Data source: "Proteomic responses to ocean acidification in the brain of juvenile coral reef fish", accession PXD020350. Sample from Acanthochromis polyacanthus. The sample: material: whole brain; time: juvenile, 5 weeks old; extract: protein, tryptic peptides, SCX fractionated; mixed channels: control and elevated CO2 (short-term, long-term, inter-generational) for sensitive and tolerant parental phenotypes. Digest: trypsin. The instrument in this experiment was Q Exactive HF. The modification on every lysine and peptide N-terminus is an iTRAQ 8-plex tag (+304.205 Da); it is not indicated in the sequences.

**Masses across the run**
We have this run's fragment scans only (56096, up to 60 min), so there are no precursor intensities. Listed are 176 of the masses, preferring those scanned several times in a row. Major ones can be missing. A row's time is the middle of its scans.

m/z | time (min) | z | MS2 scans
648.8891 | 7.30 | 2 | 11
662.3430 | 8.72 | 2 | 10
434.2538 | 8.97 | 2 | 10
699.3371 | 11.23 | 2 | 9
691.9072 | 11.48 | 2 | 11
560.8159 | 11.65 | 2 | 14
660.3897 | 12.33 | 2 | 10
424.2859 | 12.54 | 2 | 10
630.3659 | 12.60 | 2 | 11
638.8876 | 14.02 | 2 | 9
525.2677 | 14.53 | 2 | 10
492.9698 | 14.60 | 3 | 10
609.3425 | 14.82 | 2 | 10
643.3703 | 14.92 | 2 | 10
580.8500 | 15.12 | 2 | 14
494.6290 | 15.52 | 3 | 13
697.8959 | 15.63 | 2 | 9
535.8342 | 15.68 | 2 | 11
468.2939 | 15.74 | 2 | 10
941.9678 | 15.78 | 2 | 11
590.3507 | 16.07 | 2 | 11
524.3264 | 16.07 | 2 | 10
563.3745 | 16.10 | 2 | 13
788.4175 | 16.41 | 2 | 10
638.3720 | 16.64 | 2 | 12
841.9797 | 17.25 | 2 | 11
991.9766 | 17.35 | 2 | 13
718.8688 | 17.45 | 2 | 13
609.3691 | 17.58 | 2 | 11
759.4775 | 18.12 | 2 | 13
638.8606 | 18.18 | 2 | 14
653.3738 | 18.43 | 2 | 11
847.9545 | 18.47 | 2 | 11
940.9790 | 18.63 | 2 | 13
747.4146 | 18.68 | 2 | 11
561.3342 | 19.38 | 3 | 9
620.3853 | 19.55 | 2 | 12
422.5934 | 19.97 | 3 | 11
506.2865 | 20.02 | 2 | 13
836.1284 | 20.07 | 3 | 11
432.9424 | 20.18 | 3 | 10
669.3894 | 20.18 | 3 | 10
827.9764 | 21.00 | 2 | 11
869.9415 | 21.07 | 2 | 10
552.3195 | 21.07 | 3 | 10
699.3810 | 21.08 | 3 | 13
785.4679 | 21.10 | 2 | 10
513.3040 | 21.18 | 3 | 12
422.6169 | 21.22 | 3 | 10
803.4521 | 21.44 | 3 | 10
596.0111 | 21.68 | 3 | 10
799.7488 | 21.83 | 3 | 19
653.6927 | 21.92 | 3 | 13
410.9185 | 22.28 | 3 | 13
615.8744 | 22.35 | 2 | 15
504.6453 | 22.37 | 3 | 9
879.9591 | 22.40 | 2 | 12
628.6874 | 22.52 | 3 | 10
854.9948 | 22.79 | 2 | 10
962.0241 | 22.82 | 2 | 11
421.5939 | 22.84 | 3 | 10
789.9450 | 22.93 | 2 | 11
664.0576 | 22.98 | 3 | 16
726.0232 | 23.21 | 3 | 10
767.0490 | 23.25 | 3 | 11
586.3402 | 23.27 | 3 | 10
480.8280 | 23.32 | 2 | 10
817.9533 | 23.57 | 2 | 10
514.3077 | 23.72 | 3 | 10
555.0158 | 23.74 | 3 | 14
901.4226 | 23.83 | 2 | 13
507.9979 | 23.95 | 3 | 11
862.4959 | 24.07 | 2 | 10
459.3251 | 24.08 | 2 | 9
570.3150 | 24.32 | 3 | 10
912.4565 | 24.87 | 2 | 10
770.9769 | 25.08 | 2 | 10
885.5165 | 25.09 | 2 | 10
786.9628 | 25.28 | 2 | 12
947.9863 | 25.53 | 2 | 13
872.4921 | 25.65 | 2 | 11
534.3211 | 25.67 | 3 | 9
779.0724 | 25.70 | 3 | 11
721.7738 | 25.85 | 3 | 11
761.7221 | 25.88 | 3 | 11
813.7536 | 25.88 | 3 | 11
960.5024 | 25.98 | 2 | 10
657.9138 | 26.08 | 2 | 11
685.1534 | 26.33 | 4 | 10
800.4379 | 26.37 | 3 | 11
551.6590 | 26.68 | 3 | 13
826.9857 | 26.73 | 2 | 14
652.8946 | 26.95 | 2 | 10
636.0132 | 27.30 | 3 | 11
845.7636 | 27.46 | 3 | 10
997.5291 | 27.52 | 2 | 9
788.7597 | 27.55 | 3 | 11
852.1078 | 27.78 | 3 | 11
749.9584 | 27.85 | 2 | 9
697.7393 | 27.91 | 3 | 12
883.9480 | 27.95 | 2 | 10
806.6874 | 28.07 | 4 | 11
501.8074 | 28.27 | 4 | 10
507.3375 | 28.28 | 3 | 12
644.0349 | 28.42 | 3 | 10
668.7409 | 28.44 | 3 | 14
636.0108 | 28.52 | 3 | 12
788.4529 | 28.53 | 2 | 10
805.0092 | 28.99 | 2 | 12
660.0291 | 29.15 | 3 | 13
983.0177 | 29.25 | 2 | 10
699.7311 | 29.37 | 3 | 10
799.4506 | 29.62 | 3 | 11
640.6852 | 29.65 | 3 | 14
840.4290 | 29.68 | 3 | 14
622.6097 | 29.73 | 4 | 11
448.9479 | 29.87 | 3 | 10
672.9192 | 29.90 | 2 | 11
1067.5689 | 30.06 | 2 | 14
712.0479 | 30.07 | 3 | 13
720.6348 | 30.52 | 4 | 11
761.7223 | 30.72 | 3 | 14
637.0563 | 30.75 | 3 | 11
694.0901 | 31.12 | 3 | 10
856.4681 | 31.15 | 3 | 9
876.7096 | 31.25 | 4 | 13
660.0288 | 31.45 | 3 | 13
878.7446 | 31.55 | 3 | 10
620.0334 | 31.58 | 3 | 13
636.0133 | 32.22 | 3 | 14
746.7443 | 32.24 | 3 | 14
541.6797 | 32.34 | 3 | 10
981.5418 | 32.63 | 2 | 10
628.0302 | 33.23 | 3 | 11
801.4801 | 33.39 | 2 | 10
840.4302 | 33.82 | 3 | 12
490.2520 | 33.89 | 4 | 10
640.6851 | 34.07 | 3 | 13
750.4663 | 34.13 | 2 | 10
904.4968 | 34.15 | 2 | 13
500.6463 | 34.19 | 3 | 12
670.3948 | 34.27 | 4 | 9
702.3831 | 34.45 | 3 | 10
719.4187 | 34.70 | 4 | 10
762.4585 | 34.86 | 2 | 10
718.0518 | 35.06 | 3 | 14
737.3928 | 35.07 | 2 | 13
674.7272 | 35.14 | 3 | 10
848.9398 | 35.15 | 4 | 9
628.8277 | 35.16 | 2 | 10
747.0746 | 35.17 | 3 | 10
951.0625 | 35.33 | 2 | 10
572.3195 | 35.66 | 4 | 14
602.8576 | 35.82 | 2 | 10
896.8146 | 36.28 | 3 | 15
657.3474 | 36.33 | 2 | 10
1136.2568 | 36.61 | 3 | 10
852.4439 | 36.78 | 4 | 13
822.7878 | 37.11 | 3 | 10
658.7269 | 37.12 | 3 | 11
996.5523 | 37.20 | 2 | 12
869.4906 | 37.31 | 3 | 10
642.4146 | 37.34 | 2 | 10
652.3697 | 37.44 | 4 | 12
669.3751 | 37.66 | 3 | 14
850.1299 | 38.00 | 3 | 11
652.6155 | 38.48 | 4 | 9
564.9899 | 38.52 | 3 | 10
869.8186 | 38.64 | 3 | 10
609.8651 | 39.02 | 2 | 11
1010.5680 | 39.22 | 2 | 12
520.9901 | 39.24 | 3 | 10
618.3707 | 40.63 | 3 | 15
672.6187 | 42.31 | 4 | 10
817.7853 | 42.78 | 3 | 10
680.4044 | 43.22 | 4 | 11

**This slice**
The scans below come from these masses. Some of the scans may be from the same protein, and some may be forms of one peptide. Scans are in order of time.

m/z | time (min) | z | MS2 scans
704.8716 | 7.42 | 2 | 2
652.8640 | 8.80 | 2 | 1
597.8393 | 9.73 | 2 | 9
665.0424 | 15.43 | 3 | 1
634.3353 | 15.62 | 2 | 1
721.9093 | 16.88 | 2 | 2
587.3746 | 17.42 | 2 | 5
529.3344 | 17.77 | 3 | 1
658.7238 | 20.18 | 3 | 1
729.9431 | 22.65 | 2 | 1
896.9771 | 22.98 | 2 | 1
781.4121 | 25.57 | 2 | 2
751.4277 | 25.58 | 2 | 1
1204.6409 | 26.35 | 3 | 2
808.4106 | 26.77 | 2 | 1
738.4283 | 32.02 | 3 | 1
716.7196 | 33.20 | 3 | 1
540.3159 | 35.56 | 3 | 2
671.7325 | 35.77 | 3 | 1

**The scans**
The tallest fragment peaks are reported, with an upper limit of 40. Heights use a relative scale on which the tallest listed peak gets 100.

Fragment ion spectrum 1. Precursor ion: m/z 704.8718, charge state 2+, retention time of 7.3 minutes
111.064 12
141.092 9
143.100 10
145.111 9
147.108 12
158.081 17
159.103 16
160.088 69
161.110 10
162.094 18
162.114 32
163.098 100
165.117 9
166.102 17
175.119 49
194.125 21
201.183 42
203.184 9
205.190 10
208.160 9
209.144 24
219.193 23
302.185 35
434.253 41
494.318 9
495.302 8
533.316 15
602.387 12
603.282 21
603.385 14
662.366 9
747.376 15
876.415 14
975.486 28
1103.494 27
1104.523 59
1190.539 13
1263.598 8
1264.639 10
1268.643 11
Peak labels:
175.119 y1 +R
747.376 y6
876.415 y7 +E
975.486 y8 +V
434.253 b1 +E
662.366 b3 +VE
Possible peptides:
1. EVEQTNQTR 0.99
Protein: Intersectin-1 (A0A3Q1HZS5)

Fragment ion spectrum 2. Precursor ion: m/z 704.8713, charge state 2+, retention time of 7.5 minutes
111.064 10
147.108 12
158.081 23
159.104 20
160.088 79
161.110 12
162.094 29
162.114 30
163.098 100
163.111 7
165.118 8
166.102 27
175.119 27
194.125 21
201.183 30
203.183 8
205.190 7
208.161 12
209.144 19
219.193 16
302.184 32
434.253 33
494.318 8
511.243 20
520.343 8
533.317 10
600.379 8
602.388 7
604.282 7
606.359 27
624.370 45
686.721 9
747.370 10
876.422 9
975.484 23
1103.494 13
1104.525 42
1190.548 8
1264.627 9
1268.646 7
The same precursor as scan 1 and at about the same time. Shared peaks include that scan's b1, y1, y6, y7 and y8.
Peak labels:
175.119 y1 +R
747.370 y6
876.422 y7 +E
975.484 y8 +V
434.253 b1 +E
533.317 b2 +V
Possible peptides:
1. EVEQTNQTR 0.90
Protein: Intersectin-1 (A0A3Q1HZS5)

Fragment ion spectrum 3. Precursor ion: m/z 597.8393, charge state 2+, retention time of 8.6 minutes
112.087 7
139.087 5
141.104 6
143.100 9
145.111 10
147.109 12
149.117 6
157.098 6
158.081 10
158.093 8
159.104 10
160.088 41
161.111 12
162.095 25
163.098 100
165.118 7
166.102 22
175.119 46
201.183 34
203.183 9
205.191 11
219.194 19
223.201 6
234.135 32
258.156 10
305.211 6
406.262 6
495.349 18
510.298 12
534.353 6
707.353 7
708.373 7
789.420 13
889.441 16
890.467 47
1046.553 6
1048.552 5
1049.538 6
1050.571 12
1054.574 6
Peak labels:
175.119 y1 +R
789.420 y7
406.262 b1 +T
708.373 b4 +SNT
158.093 y1-NH3
112.087 imm. R-NH3
305.211 tag ion
Possible peptides:
1. TSNTVNVR 0.90
Protein: threonine--tRNA ligase (A0A3Q1GDF8)

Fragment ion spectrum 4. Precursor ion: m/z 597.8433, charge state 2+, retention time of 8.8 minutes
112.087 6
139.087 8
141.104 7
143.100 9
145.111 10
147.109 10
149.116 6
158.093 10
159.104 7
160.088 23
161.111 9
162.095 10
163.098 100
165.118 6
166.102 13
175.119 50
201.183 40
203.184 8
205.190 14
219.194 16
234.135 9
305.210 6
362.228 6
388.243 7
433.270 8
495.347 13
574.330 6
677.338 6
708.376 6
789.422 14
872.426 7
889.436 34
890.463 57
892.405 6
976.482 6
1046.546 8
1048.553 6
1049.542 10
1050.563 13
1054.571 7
The same precursor as scan 3 and at about the same time. Shared peaks include scan 3's b4, y1 and y7.
Peak labels:
175.119 y1 +R
789.422 y7
708.376 b4
158.093 y1-NH3
112.087 imm. R-NH3
305.210 tag ion
Possible peptides:
1. TSNTVNVR 0.90
Protein: threonine--tRNA ligase (A0A3Q1GDF8)

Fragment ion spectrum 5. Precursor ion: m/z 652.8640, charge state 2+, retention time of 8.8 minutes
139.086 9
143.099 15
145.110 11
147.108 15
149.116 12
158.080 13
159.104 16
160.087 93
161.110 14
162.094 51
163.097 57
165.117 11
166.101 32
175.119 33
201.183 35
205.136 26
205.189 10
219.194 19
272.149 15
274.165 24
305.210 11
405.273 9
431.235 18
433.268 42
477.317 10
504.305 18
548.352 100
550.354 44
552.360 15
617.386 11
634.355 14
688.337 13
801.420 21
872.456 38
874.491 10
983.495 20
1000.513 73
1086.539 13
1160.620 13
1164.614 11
Peak labels:
175.119 y1 +R
431.235 y3 +QQ
688.337 y5 +QE
801.420 y6 +L
872.456 y7 +A
433.268 b1 +Q
504.305 b2 +A
617.386 b3 +L
874.491 b5 +QE
405.273 a1
305.210 tag ion
Possible peptides:
1. QALQEQQR 0.99
Protein: Intersectin-1 (A0A3Q1HZS5)

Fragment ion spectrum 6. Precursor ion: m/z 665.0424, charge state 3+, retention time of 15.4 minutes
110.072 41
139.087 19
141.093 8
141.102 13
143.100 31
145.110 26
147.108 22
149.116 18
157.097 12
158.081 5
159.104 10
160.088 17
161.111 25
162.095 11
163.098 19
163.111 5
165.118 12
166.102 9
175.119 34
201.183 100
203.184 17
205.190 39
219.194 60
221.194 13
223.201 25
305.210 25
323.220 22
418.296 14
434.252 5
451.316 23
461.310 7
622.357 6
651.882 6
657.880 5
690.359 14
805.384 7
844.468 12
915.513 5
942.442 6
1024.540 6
Peak labels:
175.119 y1 +R
690.359 y6
805.384 y7 +D
942.442 y8 +H
418.296 b1 +L
651.882 b6 2+
110.072 imm. H
305.210 tag ion
Possible peptides:
1. LKAEHDALMAER selected as M+1 0.85
2. none of these 0.15
Protein: threonine--tRNA ligase (A0A3Q1GDF8)

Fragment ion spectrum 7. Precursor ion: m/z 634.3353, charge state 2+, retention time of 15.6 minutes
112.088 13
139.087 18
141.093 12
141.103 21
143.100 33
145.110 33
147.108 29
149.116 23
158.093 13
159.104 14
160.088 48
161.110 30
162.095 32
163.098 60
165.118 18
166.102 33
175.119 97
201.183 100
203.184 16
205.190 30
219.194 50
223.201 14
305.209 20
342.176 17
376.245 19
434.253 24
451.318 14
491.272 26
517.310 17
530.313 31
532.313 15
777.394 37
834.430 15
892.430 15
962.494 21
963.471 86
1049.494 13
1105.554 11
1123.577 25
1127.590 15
Peak labels:
175.119 y1 +R
517.310 y4 +TLQ
777.394 y6 +ME
892.430 y7 +D
376.245 b1 +A
491.272 b2 +D
158.093 y1-NH3
112.088 imm. R-NH3
Possible peptides:
1. ADMETLQR 0.98
Protein: threonine--tRNA ligase (A0A3Q1GDF8)

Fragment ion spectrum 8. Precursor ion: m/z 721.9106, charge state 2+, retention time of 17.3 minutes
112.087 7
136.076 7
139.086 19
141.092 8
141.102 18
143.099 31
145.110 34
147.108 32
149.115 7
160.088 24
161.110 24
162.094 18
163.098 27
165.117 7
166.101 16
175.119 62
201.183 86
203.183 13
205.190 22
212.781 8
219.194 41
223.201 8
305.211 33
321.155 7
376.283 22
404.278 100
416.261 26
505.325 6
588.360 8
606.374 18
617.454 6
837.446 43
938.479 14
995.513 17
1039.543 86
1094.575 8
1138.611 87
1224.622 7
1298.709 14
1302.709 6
Peak labels:
175.119 y1 +R
837.446 y7
938.479 y8 +T
1039.543 y9 +T
404.278 b1 +V
505.325 b2 +T
606.374 b3 +T
321.155 y2-NH3
588.360 b3-H2O
376.283 a1
112.087 imm. R-NH3
136.076 imm. Y
305.211 tag ion
Possible peptides:
1. VTTPTTTVYR 0.90
Protein: threonine--tRNA ligase (A0A3Q1GDF8)

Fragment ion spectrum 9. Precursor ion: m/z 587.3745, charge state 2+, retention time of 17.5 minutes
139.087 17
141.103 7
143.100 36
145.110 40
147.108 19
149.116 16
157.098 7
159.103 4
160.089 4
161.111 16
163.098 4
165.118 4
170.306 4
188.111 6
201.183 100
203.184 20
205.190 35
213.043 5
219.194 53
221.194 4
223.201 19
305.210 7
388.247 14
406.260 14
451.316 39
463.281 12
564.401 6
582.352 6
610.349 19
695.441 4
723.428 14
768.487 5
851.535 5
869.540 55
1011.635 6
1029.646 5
Peak labels: none made
Possible peptides: none found

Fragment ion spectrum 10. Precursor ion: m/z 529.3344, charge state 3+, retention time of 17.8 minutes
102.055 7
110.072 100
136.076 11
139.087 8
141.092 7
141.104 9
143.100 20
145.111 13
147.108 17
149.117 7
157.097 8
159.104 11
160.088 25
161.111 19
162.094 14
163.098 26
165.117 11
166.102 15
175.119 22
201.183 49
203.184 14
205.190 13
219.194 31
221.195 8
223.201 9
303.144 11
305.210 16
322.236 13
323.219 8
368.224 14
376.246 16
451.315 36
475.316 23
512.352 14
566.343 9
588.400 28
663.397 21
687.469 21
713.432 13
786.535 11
Peak labels:
451.315 y1 +K
566.343 y2 +D
663.397 y3 +P
376.246 b1 +A
475.316 b2 +V
588.400 b3 +L
687.469 b4 +V
786.535 b5 +V
110.072 imm. H
305.210 tag ion
Possible peptides:
1. AVLVVHPDK 0.99
Protein: Auxilin (A0A3Q1FQA9)

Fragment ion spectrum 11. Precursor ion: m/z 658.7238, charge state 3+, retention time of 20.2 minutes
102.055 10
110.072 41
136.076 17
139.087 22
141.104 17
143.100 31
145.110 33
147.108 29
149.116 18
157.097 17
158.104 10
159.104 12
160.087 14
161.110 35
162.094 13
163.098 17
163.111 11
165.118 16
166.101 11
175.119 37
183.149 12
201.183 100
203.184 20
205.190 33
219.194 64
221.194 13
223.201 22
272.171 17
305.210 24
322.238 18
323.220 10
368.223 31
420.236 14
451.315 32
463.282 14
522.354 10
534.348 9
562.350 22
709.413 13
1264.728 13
Peak labels:
175.119 y1 +R
272.171 y2 +P
1264.728 y8
463.282 b2 +TG
562.350 b3 +V
709.413 b4 +F
534.348 a3
136.076 imm. Y
305.210 tag ion
Possible peptides:
1. TGVFPSNYVKPR selected as M+1 0.60
2. none of these 0.40
Protein: Intersectin-1 (A0A3Q1HZS5), if the peptide is right

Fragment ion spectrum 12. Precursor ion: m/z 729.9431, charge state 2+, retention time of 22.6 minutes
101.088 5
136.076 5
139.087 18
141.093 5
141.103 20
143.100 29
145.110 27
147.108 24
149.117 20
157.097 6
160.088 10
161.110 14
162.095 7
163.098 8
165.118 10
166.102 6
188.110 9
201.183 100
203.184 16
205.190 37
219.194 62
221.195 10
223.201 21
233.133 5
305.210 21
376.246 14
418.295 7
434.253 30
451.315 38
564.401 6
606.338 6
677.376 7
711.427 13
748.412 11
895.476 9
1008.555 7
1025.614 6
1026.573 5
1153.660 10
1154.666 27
Peak labels:
451.315 y1 +K
564.401 y2 +L
1025.614 y7
434.253 b1 +E
606.338 b3 +TA
677.376 b4 +A
748.412 b5 +A
895.476 b6 +F
1008.555 b7 +L
305.210 tag ion
Possible peptides:
1. ETAAAFLK 0.99
Protein: Nuclear protein localization protein 4 homolog (A0A3Q1FR84)

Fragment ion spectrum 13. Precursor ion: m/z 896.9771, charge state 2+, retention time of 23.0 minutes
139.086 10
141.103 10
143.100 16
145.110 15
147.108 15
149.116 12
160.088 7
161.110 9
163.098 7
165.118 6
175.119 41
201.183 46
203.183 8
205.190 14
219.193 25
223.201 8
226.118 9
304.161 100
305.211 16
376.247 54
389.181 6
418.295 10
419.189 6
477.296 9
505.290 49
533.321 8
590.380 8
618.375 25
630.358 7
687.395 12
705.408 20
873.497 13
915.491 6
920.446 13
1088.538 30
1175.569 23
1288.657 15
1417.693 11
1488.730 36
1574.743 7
Peak labels:
175.119 y1 +R
304.161 y2 +E
419.189 y3 +D
920.446 y7
1088.538 y9 +PA
1175.569 y10 +S
1288.657 y11 +L
1417.693 y12 +E
376.247 b1 +A
505.290 b2 +E
618.375 b3 +L
705.408 b4 +S
873.497 b6 +PA
687.395 b4-H2O
477.296 a2
590.380 a3
226.118 int(PQ)
389.181 int(PQY)
305.211 tag ion
Possible peptides:
1. AELSPAPQYIDER 0.90
Protein: threonine--tRNA ligase (A0A3Q1GDF8)

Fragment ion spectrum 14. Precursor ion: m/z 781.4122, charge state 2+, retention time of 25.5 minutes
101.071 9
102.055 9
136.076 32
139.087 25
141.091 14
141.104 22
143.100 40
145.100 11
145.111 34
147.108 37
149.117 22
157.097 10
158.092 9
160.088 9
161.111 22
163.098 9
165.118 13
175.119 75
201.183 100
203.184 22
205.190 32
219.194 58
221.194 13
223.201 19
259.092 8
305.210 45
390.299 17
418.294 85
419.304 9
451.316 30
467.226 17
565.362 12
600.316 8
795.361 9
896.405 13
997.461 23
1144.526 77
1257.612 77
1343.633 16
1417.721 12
Peak labels:
175.119 y1 +R
467.226 y3 +YE
795.361 y6 +AQE
896.405 y7 +T
997.461 y8 +T
1144.526 y9 +F
418.294 b1 +I
565.362 b2 +F
158.092 y1-NH3
390.299 a1
101.071 imm. Q
102.055 imm. E
136.076 imm. Y
305.210 tag ion
Possible peptides:
1. IFTTAQEYER 0.99
Protein: Auxilin (A0A3Q1FQA9)

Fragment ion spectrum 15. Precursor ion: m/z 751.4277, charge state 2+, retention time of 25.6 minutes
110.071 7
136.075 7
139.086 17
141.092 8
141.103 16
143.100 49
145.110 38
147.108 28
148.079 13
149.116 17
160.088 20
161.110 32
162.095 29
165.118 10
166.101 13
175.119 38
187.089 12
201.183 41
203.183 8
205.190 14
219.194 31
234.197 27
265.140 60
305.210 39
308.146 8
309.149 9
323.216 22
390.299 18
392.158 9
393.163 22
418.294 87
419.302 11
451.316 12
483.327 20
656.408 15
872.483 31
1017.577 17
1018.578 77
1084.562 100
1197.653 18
Peak labels:
175.119 y1 +R
656.408 y6
872.483 y8 +SE
1084.562 y10 +PD
418.294 b1 +I
390.299 a1
305.210 tag ion
Possible peptides:
1. IPDSEAPISLR 0.90
Protein: Intersectin-1 (A0A3Q1HZS5)

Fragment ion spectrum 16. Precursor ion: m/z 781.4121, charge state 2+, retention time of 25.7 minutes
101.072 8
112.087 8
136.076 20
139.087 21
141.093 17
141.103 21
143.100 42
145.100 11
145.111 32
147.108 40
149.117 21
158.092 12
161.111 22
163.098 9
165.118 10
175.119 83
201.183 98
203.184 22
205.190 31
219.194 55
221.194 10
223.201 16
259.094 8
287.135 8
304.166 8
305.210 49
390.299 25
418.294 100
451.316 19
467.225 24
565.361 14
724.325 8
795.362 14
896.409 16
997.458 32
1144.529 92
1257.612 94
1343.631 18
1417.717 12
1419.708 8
The same precursor as scan 14 and at about the same time. Recurring here: that scan's b1, b2, y1, y3, y6, y7, y8 and y9.
Peak labels:
175.119 y1 +R
467.225 y3 +YE
724.325 y5 +QE
795.362 y6 +A
896.409 y7 +T
997.458 y8 +T
1144.529 y9 +F
418.294 b1 +I
565.361 b2 +F
158.092 y1-NH3
287.135 y2-NH3
390.299 a1
101.072 imm. Q
112.087 imm. R-NH3
136.076 imm. Y
305.210 tag ion
Possible peptides:
1. IFTTAQEYER 0.99
Protein: Auxilin (A0A3Q1FQA9)

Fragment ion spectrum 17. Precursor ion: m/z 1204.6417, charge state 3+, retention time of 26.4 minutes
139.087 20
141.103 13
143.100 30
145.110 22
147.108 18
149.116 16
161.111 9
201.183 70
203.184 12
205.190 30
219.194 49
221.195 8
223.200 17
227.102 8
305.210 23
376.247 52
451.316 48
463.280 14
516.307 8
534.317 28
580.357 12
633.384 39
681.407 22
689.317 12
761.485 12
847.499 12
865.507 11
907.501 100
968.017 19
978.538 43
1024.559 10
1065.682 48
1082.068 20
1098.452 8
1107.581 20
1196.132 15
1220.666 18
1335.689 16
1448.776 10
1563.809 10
Peak labels: none made
Possible peptides: no confident match

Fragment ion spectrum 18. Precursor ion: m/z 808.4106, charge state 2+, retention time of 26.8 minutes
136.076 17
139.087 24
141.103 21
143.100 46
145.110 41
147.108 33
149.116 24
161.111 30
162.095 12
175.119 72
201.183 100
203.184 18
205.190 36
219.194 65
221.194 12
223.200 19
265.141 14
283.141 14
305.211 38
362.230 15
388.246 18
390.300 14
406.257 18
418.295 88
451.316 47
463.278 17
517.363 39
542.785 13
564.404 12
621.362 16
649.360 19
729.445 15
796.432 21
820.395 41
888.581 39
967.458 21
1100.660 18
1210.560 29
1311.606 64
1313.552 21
Peak labels:
175.119 y1 +R
820.395 y7
967.458 y8 +F
1210.560 y10 +GW
406.257 b1 +T
463.278 b2 +G
649.360 b3 +W
796.432 b4 +F
621.362 a3
283.141 int(PAN)
136.076 imm. Y
305.211 tag ion
Possible peptides:
1. TGWFPANYAER 0.99
Protein: Intersectin-1 (A0A3Q1HZS5)

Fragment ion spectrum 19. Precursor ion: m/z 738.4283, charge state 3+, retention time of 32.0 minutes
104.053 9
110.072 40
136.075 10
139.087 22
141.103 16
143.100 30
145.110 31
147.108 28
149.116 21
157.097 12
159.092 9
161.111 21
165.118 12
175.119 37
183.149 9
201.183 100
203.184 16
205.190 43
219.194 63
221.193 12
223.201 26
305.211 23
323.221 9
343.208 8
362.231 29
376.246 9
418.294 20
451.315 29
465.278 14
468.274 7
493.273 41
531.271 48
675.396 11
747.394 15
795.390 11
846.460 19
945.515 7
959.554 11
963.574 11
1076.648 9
Peak labels:
175.119 y1 +R
531.271 y4 +PMQ
963.574 y5 +K
1076.648 y6 +L
362.231 b1 +G
493.273 b2 +M
465.278 a2
104.053 imm. M
305.211 tag ion
Possible peptides:
1. GMPLSSFLLKPMQR 0.90
Protein: Intersectin-1 (A0A3Q1HZS5)

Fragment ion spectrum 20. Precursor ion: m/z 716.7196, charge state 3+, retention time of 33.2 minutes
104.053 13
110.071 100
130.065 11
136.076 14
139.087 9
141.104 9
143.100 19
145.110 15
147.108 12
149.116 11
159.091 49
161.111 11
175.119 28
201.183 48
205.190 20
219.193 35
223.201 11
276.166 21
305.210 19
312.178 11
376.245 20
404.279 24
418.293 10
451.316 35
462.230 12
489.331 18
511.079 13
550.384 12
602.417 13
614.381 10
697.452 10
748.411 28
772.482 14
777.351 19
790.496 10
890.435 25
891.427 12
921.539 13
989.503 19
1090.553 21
Peak labels:
175.119 y1 +R
276.166 y2 +T
462.230 y4 +GE
777.351 y6 +WE
890.435 y7 +L
989.503 y8 +V
1090.553 y9 +T
376.245 b1 +A
489.331 b2 +L
602.417 b3 +L
790.496 b5 +ST
921.539 b6 +M
772.482 b5-H2O
104.053 imm. M
110.071 imm. H
159.091 imm. W
305.210 tag ion
Possible peptides:
1. ALLSTMHTVLWEGETR 0.99
Protein: Auxilin (A0A3Q1FQA9)

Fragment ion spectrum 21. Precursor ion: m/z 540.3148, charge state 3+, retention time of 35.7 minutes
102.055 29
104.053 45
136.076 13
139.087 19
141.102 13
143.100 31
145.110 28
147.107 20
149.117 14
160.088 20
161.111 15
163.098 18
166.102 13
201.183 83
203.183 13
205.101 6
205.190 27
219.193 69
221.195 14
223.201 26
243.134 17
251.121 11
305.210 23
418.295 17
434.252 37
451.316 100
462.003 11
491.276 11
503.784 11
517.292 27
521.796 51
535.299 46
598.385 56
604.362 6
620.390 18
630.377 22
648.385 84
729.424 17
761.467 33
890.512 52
Peak labels:
451.316 y1 +K
598.385 y2 +F
729.424 y3 +M
434.252 b1 +E
535.299 b2 +T
648.385 b3 +L
761.467 b4 +L
890.512 b5 +E
517.292 b2-H2O
630.377 b3-H2O
620.390 a3
243.134 int(LE)
102.055 imm. E
104.053 imm. M
305.210 tag ion
Possible peptides:
1. ETLLEMFK 0.99
Protein: threonine--tRNA ligase (A0A3Q1GDF8)

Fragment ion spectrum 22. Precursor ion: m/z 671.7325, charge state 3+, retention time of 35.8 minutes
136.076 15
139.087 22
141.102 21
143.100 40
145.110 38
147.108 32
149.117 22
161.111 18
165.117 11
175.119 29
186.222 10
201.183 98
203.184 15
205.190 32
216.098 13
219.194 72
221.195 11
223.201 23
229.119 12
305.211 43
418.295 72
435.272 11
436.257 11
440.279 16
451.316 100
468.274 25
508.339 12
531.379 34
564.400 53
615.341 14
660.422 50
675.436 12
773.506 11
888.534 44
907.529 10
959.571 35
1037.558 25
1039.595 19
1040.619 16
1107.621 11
Peak labels:
451.316 y1 +K
564.400 y2 +L
418.295 b1 +L
531.379 b2 +L
660.422 b3 +E
773.506 b4 +I
888.534 b5 +D
959.571 b6 +A
675.436 y3-NH3
305.211 tag ion
Possible peptides:
1. LLEIDAFNTQLK 0.99
Protein: Intersectin-1 (A0A3Q1HZS5)

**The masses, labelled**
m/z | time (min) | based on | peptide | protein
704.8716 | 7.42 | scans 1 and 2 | EVEQTNQTR | Intersectin-1 (A0A3Q1HZS5)
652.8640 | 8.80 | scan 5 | QALQEQQR | Intersectin-1 (A0A3Q1HZS5)
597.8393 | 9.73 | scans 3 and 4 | TSNTVNVR | threonine--tRNA ligase (A0A3Q1GDF8)
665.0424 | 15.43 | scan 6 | LKAEHDALMAER selected as M+1 | threonine--tRNA ligase (A0A3Q1GDF8)
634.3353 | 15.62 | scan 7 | ADMETLQR | threonine--tRNA ligase (A0A3Q1GDF8)
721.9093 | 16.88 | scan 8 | VTTPTTTVYR | threonine--tRNA ligase (A0A3Q1GDF8)
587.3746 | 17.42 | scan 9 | not assigned | -
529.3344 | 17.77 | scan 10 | AVLVVHPDK | Auxilin (A0A3Q1FQA9)
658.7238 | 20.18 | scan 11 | TGVFPSNYVKPR selected as M+1 (uncertain) | Intersectin-1 (A0A3Q1HZS5), if the peptide is right
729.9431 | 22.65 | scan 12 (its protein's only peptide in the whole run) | ETAAAFLK | Nuclear protein localization protein 4 homolog (A0A3Q1FR84) (rests on one peptide)
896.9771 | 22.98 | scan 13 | AELSPAPQYIDER | threonine--tRNA ligase (A0A3Q1GDF8)
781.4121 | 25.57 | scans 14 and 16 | IFTTAQEYER | Auxilin (A0A3Q1FQA9)
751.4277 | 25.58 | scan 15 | IPDSEAPISLR | Intersectin-1 (A0A3Q1HZS5)
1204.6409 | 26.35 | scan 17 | not assigned | -
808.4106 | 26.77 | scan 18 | TGWFPANYAER | Intersectin-1 (A0A3Q1HZS5)
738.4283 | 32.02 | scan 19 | GMPLSSFLLKPMQR | Intersectin-1 (A0A3Q1HZS5)
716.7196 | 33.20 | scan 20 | ALLSTMHTVLWEGETR | Auxilin (A0A3Q1FQA9)
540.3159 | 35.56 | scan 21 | ETLLEMFK | threonine--tRNA ligase (A0A3Q1GDF8)
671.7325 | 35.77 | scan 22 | LLEIDAFNTQLK | Intersectin-1 (A0A3Q1HZS5)

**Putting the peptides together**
- Scans 1, 2, 5, 15, 18, 19 and 22: 6 peptides of Intersectin-1 (A0A3Q1HZS5). These scans cover residues 332-339, 471-479, 526-537, 703-724 and 1203-1216 of its 1556 residues. Scan 11 may belong here too.
- Scans 3, 4, 6, 7, 8, 13 and 21: 6 peptides of threonine--tRNA ligase (A0A3Q1GDF8). These scans cover residues 45-57, 64-75, 225-232, 245-254, 290-297 and 683-690 of its 724 residues.
- Scans 10, 14, 16 and 20: 3 peptides of Auxilin (A0A3Q1FQA9). These scans cover residues 279-288, 810-825 and 847-855 of its 888 residues.